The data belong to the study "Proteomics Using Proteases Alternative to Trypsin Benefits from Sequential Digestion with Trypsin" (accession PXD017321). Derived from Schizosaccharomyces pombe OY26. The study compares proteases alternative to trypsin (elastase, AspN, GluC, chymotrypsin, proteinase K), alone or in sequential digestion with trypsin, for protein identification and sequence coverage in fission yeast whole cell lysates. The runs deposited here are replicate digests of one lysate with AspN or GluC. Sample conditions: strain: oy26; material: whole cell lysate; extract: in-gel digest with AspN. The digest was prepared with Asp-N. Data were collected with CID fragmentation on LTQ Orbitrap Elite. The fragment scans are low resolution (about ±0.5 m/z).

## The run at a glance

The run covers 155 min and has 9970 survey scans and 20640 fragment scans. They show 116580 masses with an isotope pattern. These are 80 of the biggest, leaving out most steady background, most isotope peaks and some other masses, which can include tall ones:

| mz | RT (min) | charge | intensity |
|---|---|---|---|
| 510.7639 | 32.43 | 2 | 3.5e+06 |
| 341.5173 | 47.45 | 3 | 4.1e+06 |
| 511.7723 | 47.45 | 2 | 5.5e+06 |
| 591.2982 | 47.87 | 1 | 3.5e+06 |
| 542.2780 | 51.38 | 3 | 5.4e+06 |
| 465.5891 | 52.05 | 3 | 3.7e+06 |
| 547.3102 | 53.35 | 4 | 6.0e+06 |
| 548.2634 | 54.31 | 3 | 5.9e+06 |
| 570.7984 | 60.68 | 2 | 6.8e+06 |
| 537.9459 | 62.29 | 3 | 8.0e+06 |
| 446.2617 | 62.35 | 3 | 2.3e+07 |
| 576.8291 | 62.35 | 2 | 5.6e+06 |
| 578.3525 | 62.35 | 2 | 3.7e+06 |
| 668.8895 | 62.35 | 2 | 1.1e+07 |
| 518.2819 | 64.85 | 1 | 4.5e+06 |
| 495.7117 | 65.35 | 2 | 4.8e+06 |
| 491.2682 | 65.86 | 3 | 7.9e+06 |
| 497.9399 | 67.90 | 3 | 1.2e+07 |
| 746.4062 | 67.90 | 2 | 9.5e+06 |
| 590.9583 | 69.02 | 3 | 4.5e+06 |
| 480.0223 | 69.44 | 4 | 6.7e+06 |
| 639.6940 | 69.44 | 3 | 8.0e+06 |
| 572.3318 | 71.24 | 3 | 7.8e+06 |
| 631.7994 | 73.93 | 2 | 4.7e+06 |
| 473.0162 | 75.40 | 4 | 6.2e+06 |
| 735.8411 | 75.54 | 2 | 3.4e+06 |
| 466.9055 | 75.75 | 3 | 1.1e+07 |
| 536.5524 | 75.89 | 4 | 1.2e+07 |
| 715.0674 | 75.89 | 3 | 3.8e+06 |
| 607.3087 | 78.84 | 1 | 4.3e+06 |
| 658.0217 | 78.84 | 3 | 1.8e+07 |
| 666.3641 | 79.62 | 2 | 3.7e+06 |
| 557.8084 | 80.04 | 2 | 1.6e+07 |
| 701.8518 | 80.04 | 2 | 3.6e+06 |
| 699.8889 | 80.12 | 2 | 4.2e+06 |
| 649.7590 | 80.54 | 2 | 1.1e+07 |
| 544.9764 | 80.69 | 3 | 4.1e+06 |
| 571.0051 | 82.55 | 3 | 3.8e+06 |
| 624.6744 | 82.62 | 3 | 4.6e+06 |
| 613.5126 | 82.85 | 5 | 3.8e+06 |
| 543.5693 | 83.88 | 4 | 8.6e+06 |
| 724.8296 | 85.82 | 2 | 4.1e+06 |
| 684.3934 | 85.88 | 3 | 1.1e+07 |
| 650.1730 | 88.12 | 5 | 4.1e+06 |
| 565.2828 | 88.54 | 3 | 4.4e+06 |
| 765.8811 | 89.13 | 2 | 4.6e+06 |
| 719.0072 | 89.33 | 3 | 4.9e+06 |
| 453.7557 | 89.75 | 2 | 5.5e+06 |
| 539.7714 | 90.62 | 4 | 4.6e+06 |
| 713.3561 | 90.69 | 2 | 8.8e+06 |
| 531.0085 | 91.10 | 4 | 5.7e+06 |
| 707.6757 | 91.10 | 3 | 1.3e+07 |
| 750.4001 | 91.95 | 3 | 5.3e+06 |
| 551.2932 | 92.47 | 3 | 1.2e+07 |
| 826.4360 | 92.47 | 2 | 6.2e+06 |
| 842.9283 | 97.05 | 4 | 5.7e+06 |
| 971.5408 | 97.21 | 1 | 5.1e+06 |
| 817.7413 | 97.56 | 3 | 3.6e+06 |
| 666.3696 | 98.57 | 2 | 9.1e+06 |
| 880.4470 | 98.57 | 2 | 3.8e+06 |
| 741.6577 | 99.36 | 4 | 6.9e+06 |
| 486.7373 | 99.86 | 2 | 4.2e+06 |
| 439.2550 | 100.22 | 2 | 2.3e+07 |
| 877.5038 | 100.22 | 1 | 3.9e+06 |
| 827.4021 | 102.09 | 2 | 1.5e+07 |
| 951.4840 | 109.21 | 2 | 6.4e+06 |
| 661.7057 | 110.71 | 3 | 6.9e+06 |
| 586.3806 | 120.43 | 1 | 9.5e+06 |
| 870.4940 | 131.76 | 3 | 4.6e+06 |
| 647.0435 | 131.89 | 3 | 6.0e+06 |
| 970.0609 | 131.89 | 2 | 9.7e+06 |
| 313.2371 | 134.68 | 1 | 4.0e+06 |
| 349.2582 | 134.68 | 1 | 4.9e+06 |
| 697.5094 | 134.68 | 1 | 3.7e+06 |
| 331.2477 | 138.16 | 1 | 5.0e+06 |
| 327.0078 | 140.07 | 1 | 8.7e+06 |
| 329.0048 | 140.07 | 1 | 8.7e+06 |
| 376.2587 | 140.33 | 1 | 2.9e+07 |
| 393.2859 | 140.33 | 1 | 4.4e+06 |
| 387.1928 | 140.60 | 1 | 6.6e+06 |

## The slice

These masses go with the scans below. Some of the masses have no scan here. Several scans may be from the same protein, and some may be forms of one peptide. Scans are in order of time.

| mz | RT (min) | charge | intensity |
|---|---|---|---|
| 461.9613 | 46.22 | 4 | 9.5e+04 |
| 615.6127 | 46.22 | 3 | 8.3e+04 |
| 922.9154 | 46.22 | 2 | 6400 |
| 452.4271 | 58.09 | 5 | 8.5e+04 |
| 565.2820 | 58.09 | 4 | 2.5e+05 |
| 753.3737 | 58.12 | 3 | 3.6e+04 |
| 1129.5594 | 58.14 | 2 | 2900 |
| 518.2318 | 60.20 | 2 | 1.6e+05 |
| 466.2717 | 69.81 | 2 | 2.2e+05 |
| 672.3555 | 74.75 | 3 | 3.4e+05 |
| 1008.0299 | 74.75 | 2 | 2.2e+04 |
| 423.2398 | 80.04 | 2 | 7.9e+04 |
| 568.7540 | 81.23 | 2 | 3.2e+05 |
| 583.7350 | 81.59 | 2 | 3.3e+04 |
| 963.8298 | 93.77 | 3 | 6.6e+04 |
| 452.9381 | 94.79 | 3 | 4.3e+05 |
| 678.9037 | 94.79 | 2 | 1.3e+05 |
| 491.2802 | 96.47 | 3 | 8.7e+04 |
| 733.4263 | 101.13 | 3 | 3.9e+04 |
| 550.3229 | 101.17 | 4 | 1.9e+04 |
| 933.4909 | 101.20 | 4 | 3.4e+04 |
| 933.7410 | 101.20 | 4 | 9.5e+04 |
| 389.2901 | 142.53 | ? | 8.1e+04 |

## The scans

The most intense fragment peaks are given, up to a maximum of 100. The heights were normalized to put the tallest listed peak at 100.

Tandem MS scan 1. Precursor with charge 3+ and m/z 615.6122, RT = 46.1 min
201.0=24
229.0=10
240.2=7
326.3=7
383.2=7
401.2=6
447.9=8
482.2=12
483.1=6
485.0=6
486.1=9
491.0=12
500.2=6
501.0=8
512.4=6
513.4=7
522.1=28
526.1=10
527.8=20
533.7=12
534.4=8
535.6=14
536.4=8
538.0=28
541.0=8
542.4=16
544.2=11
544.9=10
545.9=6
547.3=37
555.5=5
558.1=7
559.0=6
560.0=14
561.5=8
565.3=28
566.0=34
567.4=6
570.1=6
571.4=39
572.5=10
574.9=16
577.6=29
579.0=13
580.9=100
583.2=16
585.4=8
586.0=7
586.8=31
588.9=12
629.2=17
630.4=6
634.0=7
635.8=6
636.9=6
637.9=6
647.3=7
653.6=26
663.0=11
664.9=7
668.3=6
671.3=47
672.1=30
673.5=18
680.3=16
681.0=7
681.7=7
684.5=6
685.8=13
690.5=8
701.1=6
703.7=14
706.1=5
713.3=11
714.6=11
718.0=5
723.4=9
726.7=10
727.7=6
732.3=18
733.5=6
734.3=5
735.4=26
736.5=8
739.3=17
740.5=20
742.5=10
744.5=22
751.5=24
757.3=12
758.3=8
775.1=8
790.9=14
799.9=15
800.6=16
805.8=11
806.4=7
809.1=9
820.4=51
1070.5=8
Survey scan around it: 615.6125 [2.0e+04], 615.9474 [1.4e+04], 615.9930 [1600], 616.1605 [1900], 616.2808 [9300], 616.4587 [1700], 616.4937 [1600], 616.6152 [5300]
Best match: DLEKGEC[+57.0215]THQFVGHTS, probability 99%
Fragment matches:
  580.9 b15³⁺
  671.3 y12-H2O²⁺
  547.3 b14³⁺
  201.0 a2 or y4²⁺
  751.5 b13²⁺
  744.5 y13²⁺
  673.5 b11²⁺
  680.3 y12²⁺
  482.2 y5-H2O or b12³⁺
  742.5 b13-H2O²⁺
  229.0 b2
  486.1 b4
  809.1 y14²⁺
  1070.5 b9
  647.3 y6
  383.2 y4-H2O
  401.2 y4
  500.2 y5

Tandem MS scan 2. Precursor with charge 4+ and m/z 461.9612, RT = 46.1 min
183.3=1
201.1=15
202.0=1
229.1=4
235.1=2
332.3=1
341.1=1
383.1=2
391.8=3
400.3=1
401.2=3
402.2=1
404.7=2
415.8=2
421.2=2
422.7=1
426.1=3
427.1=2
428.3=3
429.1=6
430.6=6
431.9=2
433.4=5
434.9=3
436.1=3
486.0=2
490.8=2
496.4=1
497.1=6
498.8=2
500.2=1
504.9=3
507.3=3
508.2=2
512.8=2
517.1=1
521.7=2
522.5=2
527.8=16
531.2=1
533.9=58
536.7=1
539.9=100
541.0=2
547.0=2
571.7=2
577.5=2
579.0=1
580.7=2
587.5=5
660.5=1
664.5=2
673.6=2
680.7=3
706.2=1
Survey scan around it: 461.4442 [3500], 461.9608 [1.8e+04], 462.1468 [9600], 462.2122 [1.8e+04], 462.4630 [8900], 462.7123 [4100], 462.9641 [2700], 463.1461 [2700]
Best match: DLEKGEC[+57.0215]THQFVGHTS, probability 99%
Fragment matches:
  539.9 y14³⁺
  201.1 a2 or y4²⁺
  587.5 y10²⁺
  229.1 b2
  401.2 y4
  507.3 y9²⁺

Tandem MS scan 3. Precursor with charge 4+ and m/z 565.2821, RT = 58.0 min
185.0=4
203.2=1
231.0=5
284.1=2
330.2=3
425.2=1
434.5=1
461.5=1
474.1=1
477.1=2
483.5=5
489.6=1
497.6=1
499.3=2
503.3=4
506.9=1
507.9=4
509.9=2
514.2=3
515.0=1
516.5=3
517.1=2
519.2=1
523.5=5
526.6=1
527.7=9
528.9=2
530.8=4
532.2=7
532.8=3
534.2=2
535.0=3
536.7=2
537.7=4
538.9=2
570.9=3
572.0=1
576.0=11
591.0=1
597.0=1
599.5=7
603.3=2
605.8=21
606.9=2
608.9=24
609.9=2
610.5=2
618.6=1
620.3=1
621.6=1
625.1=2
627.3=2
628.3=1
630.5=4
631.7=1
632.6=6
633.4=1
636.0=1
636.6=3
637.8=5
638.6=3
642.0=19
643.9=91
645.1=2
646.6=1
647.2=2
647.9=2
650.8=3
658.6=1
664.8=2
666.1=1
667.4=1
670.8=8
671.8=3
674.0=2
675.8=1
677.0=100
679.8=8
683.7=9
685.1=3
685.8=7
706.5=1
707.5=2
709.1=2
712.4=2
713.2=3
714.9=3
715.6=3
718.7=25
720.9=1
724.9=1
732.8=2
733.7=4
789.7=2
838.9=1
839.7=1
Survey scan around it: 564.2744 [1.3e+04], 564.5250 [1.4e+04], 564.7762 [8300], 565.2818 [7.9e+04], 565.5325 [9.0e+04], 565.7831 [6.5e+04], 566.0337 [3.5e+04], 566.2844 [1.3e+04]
Best match: DDVNYGVAQRRLTGHSHFVS, probability 99%
Fragment matches:
  677.0 y18³⁺
  643.9 y17³⁺
  718.7 b19³⁺
  605.8 y16³⁺
  670.8 y18-H2O³⁺
  231.0 b2
  570.9 y10²⁺
  330.2 b3
  647.2 b6-NH3

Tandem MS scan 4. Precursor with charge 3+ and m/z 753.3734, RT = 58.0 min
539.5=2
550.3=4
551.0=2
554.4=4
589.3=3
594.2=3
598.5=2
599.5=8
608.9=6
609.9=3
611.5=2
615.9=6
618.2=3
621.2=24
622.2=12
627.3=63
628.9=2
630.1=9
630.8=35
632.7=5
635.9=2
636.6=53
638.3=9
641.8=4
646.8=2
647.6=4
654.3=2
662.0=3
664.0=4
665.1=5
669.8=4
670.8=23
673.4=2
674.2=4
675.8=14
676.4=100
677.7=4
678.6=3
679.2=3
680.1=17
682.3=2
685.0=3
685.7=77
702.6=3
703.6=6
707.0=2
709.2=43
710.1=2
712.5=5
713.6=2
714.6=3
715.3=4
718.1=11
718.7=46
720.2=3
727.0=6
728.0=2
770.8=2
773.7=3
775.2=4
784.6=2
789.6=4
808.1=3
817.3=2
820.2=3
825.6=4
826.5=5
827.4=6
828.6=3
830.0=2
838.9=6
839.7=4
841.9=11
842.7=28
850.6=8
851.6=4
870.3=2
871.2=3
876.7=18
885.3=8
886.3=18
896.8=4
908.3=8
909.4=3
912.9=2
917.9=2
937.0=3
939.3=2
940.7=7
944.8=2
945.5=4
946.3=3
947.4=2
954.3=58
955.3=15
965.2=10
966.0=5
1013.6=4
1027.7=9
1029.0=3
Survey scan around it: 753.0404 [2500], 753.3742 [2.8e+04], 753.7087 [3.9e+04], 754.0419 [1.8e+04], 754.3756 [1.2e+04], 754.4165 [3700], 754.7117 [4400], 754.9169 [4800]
Best match: DDVNYGVAQRRLTGHSHFVS, probability 98%
Fragment matches:
  685.7 b18³⁺ or b12-H2O²⁺
  954.3 b17²⁺
  636.6 b17³⁺
  718.7 b19³⁺
  841.9 b15²⁺
  965.2 y17²⁺
  1027.7 b18²⁺
  885.3 b16²⁺

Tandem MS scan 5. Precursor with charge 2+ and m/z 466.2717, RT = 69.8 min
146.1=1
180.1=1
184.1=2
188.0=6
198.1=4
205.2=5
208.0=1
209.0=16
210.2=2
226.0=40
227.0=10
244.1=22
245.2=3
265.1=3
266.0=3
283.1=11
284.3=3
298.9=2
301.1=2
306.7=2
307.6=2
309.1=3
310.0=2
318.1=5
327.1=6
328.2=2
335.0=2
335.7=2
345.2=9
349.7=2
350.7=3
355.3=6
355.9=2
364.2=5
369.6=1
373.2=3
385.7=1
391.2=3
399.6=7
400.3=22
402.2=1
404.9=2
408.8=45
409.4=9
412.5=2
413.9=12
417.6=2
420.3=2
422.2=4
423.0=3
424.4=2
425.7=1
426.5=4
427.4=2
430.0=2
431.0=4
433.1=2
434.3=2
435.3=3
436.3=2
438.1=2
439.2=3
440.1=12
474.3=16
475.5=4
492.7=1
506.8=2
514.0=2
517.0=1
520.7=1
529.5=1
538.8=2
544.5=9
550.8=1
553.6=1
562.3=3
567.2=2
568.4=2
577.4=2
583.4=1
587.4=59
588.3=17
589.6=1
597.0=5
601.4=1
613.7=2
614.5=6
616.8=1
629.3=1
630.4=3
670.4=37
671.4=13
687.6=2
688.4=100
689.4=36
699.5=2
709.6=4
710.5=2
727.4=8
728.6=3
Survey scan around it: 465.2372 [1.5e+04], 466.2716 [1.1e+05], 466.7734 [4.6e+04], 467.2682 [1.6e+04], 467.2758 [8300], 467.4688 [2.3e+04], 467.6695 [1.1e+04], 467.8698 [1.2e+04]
Best match: DKTIRLW, probability 90%; or DKTLRLW, probability 10%
Fragment matches for the first candidate:
  688.4 y5
  587.4 y4
  408.8 y6²⁺
  226.0 b2-H2O
  689.4 y5 13C
  244.1 b2
  588.3 y4 13C
  474.3 y3
  345.2 b3
  727.4 b6
  327.1 b3-H2O
  614.5 b5
  205.2 y1
  318.1 y2
  475.5 y3 13C
  728.6 b6 13C

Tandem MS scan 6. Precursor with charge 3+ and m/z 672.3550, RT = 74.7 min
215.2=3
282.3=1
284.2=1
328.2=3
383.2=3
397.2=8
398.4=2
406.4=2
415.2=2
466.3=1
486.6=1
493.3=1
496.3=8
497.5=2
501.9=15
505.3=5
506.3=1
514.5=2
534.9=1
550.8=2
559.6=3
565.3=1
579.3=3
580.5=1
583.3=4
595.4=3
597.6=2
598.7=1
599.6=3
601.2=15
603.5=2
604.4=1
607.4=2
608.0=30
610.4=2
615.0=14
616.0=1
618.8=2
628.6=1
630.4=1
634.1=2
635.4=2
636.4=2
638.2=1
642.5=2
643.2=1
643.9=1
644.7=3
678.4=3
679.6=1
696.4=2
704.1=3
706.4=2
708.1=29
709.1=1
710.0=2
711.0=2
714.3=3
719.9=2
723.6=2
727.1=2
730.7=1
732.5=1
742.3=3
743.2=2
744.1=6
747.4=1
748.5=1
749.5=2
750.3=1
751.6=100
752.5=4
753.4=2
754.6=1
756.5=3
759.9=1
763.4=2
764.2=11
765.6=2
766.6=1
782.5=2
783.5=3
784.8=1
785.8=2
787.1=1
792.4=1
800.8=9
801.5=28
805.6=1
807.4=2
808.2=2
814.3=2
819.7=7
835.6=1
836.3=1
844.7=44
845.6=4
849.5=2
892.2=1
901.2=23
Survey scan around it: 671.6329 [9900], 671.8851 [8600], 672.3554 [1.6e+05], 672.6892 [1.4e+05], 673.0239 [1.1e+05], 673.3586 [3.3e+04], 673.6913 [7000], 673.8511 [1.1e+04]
Best match: DVLSVSISPDNRQVVSGSR, probability 99%
Fragment matches:
  751.6 y14²⁺
  844.7 y16²⁺
  608.0 y11²⁺
  708.1 y13²⁺
  801.5 b8
  901.2 y17²⁺
  501.9 y9²⁺
  601.2 b6 or y17³⁺
  800.8 y15²⁺
  397.2 b4-H2O
  496.3 b5-H2O
  505.3 y5
  583.3 b6-H2O
  559.6 y10²⁺
  215.2 b2
  783.5 b8-H2O
  328.2 b3
  415.2 b4
  497.5 b5-H2O 13C
  506.3 y5 13C

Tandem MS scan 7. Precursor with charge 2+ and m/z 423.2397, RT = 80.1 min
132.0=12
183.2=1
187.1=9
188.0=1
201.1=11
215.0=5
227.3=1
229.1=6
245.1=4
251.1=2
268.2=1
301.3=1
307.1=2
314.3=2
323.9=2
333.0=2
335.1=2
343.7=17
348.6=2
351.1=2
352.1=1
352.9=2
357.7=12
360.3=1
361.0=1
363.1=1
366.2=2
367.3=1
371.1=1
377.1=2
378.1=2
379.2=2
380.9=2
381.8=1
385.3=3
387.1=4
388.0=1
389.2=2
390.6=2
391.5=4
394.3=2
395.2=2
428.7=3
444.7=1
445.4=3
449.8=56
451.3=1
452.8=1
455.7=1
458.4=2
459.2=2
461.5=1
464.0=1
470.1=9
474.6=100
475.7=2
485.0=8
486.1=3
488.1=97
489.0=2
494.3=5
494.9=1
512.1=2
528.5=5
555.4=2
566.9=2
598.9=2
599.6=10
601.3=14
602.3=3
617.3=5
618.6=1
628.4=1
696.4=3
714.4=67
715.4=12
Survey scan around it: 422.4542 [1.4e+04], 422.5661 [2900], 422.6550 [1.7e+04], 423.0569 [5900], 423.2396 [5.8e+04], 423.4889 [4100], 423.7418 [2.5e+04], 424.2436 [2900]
Best match: DLEIRSL, probability 65%
Fragment matches:
  488.1 y4
  714.4 b6
  715.4 b6 13C
  132.0 y1
  201.1 a2 or y2-H2O
  470.1 y4-H2O
  229.1 b2
  617.3 y5
  696.4 b6-H2O
  489.0 y4 13C

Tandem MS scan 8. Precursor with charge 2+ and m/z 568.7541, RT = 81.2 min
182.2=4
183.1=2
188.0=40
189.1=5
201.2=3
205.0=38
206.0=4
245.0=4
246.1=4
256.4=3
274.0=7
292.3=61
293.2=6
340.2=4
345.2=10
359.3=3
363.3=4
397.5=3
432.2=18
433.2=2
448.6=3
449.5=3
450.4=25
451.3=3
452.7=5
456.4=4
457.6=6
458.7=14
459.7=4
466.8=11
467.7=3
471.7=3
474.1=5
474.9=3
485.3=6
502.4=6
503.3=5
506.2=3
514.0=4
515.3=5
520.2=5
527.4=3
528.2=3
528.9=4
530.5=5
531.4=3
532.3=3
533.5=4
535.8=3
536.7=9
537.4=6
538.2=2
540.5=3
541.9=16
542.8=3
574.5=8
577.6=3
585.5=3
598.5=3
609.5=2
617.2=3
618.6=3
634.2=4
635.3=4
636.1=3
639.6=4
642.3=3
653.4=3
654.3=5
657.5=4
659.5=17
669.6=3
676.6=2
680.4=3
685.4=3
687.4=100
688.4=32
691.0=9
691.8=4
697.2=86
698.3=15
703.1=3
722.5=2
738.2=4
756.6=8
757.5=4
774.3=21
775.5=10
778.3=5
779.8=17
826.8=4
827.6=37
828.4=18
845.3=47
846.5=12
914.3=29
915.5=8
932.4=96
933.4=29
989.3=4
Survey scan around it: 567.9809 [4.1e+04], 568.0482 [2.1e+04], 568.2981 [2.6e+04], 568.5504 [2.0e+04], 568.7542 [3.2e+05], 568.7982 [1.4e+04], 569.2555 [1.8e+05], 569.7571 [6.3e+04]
Best match: DSHYALSASW, probability 99%
Fragment matches:
  687.4 b6
  932.4 b9
  292.3 y2
  845.3 b8
  205.0 y1
  688.4 b6 13C
  933.4 b9 13C
  914.3 b9-H2O
  450.4 y4
  774.3 b7
  432.2 y4-H2O
  458.7 y8-H2O²⁺
  846.5 b8 13C
  466.8 b9²⁺
  345.2 y3-H2O
  775.5 b7 13C
  574.5 b5
  915.5 b9-H2O 13C
  340.2 b3
  634.2 y6
  451.3 y4 13C
  433.2 y4-H2O 13C

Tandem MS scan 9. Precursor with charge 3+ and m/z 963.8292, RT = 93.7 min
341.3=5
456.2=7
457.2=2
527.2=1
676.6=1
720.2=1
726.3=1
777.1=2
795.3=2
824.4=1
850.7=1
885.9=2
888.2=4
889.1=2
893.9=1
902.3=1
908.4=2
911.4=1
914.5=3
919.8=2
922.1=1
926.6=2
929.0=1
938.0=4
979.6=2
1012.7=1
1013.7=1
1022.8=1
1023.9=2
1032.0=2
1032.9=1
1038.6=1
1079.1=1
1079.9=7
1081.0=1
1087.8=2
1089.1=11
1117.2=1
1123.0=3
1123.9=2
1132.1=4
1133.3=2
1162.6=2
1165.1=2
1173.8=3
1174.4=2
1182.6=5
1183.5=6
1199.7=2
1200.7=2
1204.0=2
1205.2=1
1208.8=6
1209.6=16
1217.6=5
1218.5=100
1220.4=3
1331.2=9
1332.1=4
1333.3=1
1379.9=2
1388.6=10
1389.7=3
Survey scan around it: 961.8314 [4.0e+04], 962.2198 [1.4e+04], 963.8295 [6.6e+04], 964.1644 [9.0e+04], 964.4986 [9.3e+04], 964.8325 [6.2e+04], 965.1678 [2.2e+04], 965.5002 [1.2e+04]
Best match: PEQLVLRATLEGHSGWVTSLSTAPENP, probability 90%
Fragment matches:
  1209.6 b23-NH3²⁺
  1388.6 y26-NH3²⁺
  456.2 y4
  1217.6 b23²⁺
  888.2 b16²⁺
  457.2 y4 13C

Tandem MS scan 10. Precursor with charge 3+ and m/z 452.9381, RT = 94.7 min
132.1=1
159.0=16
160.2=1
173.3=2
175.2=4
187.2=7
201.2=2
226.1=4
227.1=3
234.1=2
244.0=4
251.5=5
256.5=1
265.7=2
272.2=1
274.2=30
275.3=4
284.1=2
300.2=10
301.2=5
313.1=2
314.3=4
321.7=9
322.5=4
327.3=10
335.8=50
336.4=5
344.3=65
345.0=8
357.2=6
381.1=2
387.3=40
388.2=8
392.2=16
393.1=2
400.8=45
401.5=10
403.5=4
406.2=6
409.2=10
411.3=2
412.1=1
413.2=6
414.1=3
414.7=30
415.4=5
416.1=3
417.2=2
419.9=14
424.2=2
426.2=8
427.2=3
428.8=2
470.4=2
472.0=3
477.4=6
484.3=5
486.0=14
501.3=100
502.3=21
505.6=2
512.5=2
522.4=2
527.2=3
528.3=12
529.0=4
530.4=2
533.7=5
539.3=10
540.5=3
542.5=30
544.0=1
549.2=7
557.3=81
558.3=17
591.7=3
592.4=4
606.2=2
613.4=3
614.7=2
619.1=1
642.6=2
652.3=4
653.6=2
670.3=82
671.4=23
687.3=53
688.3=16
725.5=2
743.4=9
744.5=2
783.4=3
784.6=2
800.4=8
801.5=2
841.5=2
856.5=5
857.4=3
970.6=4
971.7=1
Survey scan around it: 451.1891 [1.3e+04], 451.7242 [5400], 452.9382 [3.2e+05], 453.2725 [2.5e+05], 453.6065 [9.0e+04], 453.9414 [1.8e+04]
Best match: DKSIILWNLVR, probability 99%
Fragment matches:
  501.3 y4
  670.3 b6
  557.3 b5 or y9²⁺
  344.3 y5²⁺
  687.3 y5
  335.8 b6²⁺
  400.8 y6²⁺
  387.3 y3
  274.2 y2
  542.5 b9²⁺
  414.7 y10³⁺
  671.4 b6 13C
  502.3 y4 13C
  688.3 y5 13C
  159.0 imm. W
  486.0 b8²⁺
  419.9 b7-H2O²⁺
  539.3 b5-H2O
  388.2 y3 13C
  800.4 y6
  426.2 b4-H2O
  856.5 b7
  484.3 y4-NH3
  970.6 b8
  244.0 b2
  175.2 y1
  226.1 b2-H2O
  540.5 b5-H2O 13C
  857.4 b7 13C
  801.5 y6 13C
  971.7 b8 13C

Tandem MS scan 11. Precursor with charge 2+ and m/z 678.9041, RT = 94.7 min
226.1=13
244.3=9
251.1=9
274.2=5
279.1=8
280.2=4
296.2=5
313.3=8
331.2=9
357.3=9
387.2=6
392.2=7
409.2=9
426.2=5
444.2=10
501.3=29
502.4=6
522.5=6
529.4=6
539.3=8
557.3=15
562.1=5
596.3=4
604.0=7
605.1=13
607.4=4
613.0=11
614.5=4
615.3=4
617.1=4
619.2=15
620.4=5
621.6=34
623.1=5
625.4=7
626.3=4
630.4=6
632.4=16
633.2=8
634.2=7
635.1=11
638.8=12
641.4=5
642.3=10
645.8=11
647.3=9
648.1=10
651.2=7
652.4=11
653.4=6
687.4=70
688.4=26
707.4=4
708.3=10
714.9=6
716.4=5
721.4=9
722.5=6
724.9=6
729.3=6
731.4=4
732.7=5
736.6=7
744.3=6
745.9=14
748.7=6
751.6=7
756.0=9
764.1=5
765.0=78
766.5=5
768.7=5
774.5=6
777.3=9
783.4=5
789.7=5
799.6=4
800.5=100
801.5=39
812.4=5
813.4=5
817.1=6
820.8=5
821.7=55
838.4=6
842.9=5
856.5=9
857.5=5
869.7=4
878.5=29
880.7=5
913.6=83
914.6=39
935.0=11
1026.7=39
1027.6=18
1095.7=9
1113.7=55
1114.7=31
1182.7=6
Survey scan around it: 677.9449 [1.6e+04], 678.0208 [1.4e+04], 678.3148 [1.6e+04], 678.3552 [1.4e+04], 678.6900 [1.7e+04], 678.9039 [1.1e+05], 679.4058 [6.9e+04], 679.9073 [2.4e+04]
The same neutral mass as scan 10, in a different charge state and at about the same time. Recurring here: scan 10's b2, b7, y2, y3, y4, y5 and y6.
Best match: DKSIILWNLVR, probability 99%
Fragment matches:
  800.5 y6
  913.6 y7
  687.4 y5
  1113.7 y9
  1026.7 y8
  801.5 y6 13C
  914.6 y7 13C
  621.6 y10²⁺
  1114.7 y9 13C
  501.3 y4
  688.4 y5 13C
  1027.6 y8 13C
  557.3 b5
  226.1 b2-H2O
  652.4 b6-H2O
  444.2 b4
  856.5 b7
  244.3 b2
  1095.7 y9-H2O
  331.2 b3
  313.3 b3-H2O
  539.3 b5-H2O
  529.4 a5
  1182.7 b10
  387.2 y3
  502.4 y4 13C
  426.2 b4-H2O
  274.2 y2
  857.5 b7 13C

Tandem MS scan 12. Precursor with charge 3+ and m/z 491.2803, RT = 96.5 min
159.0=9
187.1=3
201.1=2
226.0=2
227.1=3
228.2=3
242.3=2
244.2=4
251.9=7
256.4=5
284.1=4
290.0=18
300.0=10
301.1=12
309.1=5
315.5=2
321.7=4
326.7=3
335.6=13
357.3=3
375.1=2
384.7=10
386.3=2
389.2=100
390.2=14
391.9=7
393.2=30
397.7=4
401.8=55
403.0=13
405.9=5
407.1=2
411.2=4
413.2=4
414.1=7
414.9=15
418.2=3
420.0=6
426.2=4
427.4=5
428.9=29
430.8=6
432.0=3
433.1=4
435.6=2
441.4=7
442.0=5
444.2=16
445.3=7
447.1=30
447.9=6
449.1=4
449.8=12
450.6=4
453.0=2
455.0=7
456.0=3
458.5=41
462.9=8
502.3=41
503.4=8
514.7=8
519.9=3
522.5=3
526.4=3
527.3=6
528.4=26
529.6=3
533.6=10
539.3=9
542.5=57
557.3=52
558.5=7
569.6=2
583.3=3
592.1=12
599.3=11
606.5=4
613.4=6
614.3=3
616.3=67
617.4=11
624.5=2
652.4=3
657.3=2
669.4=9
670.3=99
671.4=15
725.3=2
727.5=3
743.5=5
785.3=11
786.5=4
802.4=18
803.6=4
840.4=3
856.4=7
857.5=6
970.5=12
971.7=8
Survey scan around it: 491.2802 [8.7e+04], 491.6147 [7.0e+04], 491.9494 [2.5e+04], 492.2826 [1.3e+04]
Relative to scan 11, this peptide measures about 115.03 Da heavier. Shared peaks include scan 11's b4, b5 and b7. Moved by the same mass: that scan's y2 to 389.2 (y3 here), y3 to 502.3 (y4 here), y4 to 616.3 (y5 here), y5 to 802.4 (y6 here).
Best match: DKSIILWNLVRD, probability 99%
Fragment matches:
  389.2 y3
  670.3 b6 or b11²⁺
  616.3 y5
  542.5 b9²⁺
  401.8 y6²⁺
  557.3 b5
  458.5 y7²⁺
  502.3 y4
  447.1 b11³⁺
  428.9 b7²⁺
  802.4 y6
  290.0 y2
  444.2 b4
  390.2 y3 13C
  335.6 b6²⁺
  970.5 b8
  592.1 b10²⁺
  617.4 y5 13C
  599.3 y5-NH3
  785.3 y6-NH3
  539.3 b5-H2O
  159.0 imm. W
  503.4 y4 13C
  514.7 y8²⁺
  971.7 b8 13C
  856.4 b7
  426.2 b4-H2O
  803.6 y6 13C
  786.5 y6-NH3 13C
  227.1 b2-NH3
  226.0 b2-H2O

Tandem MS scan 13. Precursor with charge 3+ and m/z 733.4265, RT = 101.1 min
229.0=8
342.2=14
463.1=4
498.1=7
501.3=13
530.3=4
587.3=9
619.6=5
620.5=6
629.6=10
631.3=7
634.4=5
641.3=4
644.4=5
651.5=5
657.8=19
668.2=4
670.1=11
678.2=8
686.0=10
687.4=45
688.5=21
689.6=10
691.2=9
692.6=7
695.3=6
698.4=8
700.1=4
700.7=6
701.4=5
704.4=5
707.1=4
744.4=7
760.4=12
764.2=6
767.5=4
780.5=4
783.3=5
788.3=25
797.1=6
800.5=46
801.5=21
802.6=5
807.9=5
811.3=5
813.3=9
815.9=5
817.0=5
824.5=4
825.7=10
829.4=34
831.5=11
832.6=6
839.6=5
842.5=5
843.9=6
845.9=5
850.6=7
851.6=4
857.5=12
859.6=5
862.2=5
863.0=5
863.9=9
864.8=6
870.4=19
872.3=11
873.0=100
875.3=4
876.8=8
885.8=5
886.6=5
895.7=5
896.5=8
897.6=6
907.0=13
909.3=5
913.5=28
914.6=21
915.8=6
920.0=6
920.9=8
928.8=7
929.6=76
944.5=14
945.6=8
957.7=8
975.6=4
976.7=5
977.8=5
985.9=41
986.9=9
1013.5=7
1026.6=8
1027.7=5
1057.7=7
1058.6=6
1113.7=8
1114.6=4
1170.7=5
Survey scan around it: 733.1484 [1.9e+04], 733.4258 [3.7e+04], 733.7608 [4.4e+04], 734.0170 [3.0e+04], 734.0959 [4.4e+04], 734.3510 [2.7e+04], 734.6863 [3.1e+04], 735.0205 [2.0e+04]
Against scan 11, this peptide measures about 841.46 Da heavier. The peaks in common include that scan's y4, y5, y6, y7, y8 and y9.
Best match: DILLSGSRDKSIILWNLVR, probability 99%
Fragment matches:
  800.5 y6
  687.4 y5
  985.9 y17²⁺
  829.4 y14²⁺
  913.5 y7
  688.5 y5 13C
  801.5 y6 13C
  914.6 y7 13C
  342.2 b3
  907.0 b16²⁺
  501.3 y4
  872.3 y15²⁺
  587.3 b11²⁺
  1113.7 y9
  1026.6 y8
  896.5 y7-NH3
  842.5 b8
  1027.7 y8 13C
  1114.6 y9 13C

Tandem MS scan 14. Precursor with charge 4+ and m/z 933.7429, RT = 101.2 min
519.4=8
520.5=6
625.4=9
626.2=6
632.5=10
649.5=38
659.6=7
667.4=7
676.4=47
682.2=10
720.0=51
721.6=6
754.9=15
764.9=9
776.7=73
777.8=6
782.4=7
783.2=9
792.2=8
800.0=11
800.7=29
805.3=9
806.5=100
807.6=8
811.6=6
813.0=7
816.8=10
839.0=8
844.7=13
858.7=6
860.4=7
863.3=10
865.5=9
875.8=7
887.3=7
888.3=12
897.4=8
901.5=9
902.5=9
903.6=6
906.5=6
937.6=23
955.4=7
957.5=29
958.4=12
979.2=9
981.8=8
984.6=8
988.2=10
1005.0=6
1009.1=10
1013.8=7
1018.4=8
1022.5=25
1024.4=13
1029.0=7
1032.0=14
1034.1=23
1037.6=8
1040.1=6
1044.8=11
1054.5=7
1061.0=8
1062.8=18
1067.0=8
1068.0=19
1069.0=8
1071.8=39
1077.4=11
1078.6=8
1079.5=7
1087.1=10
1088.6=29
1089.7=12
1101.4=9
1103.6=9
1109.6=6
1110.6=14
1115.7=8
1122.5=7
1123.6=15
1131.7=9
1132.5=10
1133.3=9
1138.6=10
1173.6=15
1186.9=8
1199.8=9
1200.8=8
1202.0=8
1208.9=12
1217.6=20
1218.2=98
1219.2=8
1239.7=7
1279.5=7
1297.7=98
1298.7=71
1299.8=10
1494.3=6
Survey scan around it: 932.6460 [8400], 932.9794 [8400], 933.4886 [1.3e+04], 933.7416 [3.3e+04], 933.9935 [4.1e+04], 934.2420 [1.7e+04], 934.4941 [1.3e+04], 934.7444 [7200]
Best match: PEQLVLRATLEGHSGWVTSLSTAPENPDILLSGSR as its M+1 isotope, probability 95%
Fragment matches:
  1297.7 y12
  1298.7 y12 13C
  649.5 y12²⁺
  957.5 y9
  937.6 b17²⁺
  1217.6 b23²⁺
  1032.0 b19²⁺
  844.7 b24³⁺
  958.4 y9 13C
  632.5 y6
  988.2 b18²⁺
  979.2 y19²⁺ or b18-H2O²⁺
  1131.7 b21²⁺
  519.4 y5
  1054.5 y10-NH3
  860.4 y8

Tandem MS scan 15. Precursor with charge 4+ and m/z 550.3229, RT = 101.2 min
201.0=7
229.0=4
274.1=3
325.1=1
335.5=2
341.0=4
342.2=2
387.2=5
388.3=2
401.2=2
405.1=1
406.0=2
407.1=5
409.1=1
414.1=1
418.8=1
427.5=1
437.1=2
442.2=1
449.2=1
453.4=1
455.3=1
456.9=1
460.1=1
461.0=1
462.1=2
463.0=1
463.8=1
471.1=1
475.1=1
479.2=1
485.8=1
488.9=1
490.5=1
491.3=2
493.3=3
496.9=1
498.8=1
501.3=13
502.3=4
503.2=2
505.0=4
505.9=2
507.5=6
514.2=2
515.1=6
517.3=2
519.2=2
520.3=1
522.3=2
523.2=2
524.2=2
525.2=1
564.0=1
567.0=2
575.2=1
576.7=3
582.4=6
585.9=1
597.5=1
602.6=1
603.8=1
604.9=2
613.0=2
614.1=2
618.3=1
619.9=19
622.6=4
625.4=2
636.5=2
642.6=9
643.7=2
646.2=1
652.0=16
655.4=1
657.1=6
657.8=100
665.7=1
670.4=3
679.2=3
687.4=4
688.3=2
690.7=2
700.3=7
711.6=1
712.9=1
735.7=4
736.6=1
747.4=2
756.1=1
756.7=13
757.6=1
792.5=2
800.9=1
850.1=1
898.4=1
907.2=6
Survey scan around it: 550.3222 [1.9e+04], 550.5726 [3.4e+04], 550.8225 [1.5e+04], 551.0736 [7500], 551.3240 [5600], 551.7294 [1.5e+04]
Relative to scan 11, the neutral mass is about 841.47 Da heavier. Shared peaks include scan 11's y2, y3, y4 and y5.
Best match: DILLSGSRDKSIILWNLVR, probability 99%
Fragment matches:
  657.8 y17³⁺
  619.9 y16³⁺
  756.7 b14²⁺ or y12²⁺
  501.3 y4
  642.6 b17³⁺
  201.0 a2
  387.2 y3
  229.0 b2
  687.4 y5
  502.3 y4 13C
  274.1 y2
  388.3 y3 13C

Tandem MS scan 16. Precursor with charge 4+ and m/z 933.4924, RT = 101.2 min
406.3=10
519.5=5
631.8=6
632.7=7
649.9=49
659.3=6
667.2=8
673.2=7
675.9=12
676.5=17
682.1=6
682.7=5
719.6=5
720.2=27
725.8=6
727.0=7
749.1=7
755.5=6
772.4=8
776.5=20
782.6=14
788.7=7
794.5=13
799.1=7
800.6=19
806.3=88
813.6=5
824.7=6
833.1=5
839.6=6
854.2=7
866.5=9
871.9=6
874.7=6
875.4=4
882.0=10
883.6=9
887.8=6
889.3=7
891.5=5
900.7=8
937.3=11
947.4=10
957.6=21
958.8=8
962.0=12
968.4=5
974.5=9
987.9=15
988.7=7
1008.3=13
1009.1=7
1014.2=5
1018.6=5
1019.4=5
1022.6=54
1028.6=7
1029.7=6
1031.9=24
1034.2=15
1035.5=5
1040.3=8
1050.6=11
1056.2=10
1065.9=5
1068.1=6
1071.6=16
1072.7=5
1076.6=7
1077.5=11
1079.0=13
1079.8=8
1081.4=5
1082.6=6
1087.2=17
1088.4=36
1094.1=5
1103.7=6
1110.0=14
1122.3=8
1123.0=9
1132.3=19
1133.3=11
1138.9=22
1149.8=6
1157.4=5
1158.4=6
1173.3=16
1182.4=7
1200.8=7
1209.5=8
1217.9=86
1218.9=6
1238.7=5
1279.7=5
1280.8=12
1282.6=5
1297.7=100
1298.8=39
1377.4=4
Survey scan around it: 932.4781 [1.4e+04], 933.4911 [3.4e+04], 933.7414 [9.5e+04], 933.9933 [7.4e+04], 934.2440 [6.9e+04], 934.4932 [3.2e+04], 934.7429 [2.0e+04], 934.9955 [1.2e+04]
Best match: PEQLVLRATLEGHSGWVTSLSTAPENPDILLSGSR, probability 90%
Fragment matches:
  1297.7 y12
  1217.9 b23²⁺
  1022.6 b19-H2O²⁺
  1298.8 y12 13C
  1088.4 b20²⁺
  1031.9 b19²⁺
  957.6 y9
  1071.6 y10
  1173.3 b22-H2O²⁺
  1034.2 b29³⁺
  987.9 b18²⁺
  406.3 y4
  958.8 y9 13C
  1200.8 y11
  1072.7 y10 13C

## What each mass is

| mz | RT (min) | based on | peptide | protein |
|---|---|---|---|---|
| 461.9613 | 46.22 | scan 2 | DLEKGEC[+57.0215]THQFVGHTS | cpc2 |
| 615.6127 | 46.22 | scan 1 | DLEKGEC[+57.0215]THQFVGHTS | cpc2 |
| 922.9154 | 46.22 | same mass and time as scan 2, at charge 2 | DLEKGEC[+57.0215]THQFVGHTS | cpc2 |
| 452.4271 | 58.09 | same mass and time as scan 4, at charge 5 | DDVNYGVAQRRLTGHSHFVS | cpc2 |
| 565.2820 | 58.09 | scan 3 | DDVNYGVAQRRLTGHSHFVS | cpc2 |
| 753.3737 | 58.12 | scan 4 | DDVNYGVAQRRLTGHSHFVS | cpc2 |
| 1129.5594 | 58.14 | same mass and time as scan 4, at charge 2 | DDVNYGVAQRRLTGHSHFVS | cpc2 |
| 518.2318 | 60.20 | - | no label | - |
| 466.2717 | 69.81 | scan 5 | DKTIRLW | cpc2 (or a close relative) |
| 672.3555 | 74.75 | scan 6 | DVLSVSISPDNRQVVSGSR | cpc2 |
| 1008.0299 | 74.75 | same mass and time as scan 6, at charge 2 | DVLSVSISPDNRQVVSGSR | cpc2 |
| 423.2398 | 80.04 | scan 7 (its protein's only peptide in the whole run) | DLEIRSL (uncertain) | SPCC1672.07, if the peptide is right (rests on one peptide) |
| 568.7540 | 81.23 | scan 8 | DSHYALSASW | cpc2 |
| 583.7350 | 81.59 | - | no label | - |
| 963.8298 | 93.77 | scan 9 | PEQLVLRATLEGHSGWVTSLSTAPENP | cpc2 |
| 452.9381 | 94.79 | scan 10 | DKSIILWNLVR | cpc2 |
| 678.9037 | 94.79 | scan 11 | DKSIILWNLVR | cpc2 |
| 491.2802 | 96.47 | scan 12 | DKSIILWNLVRD | cpc2 |
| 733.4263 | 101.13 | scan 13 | DILLSGSRDKSIILWNLVR | cpc2 |
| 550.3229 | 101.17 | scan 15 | DILLSGSRDKSIILWNLVR | cpc2 |
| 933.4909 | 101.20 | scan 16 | PEQLVLRATLEGHSGWVTSLSTAPENPDILLSGSR | cpc2 |
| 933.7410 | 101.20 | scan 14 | PEQLVLRATLEGHSGWVTSLSTAPENPDILLSGSR as its M+1 isotope | cpc2 |
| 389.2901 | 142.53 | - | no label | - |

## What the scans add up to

- Scans 1, 2, 3, 4, 5, 6, 8, 9, 10, 11, 12, 13, 14, 15 and 16: 10 peptides of Small ribosomal subunit protein RACK1 (cpc2, Q10281). These scans cover residues 2-67 and 74-125 of its 314 residues. 1 of the peptides could also come from a close relative.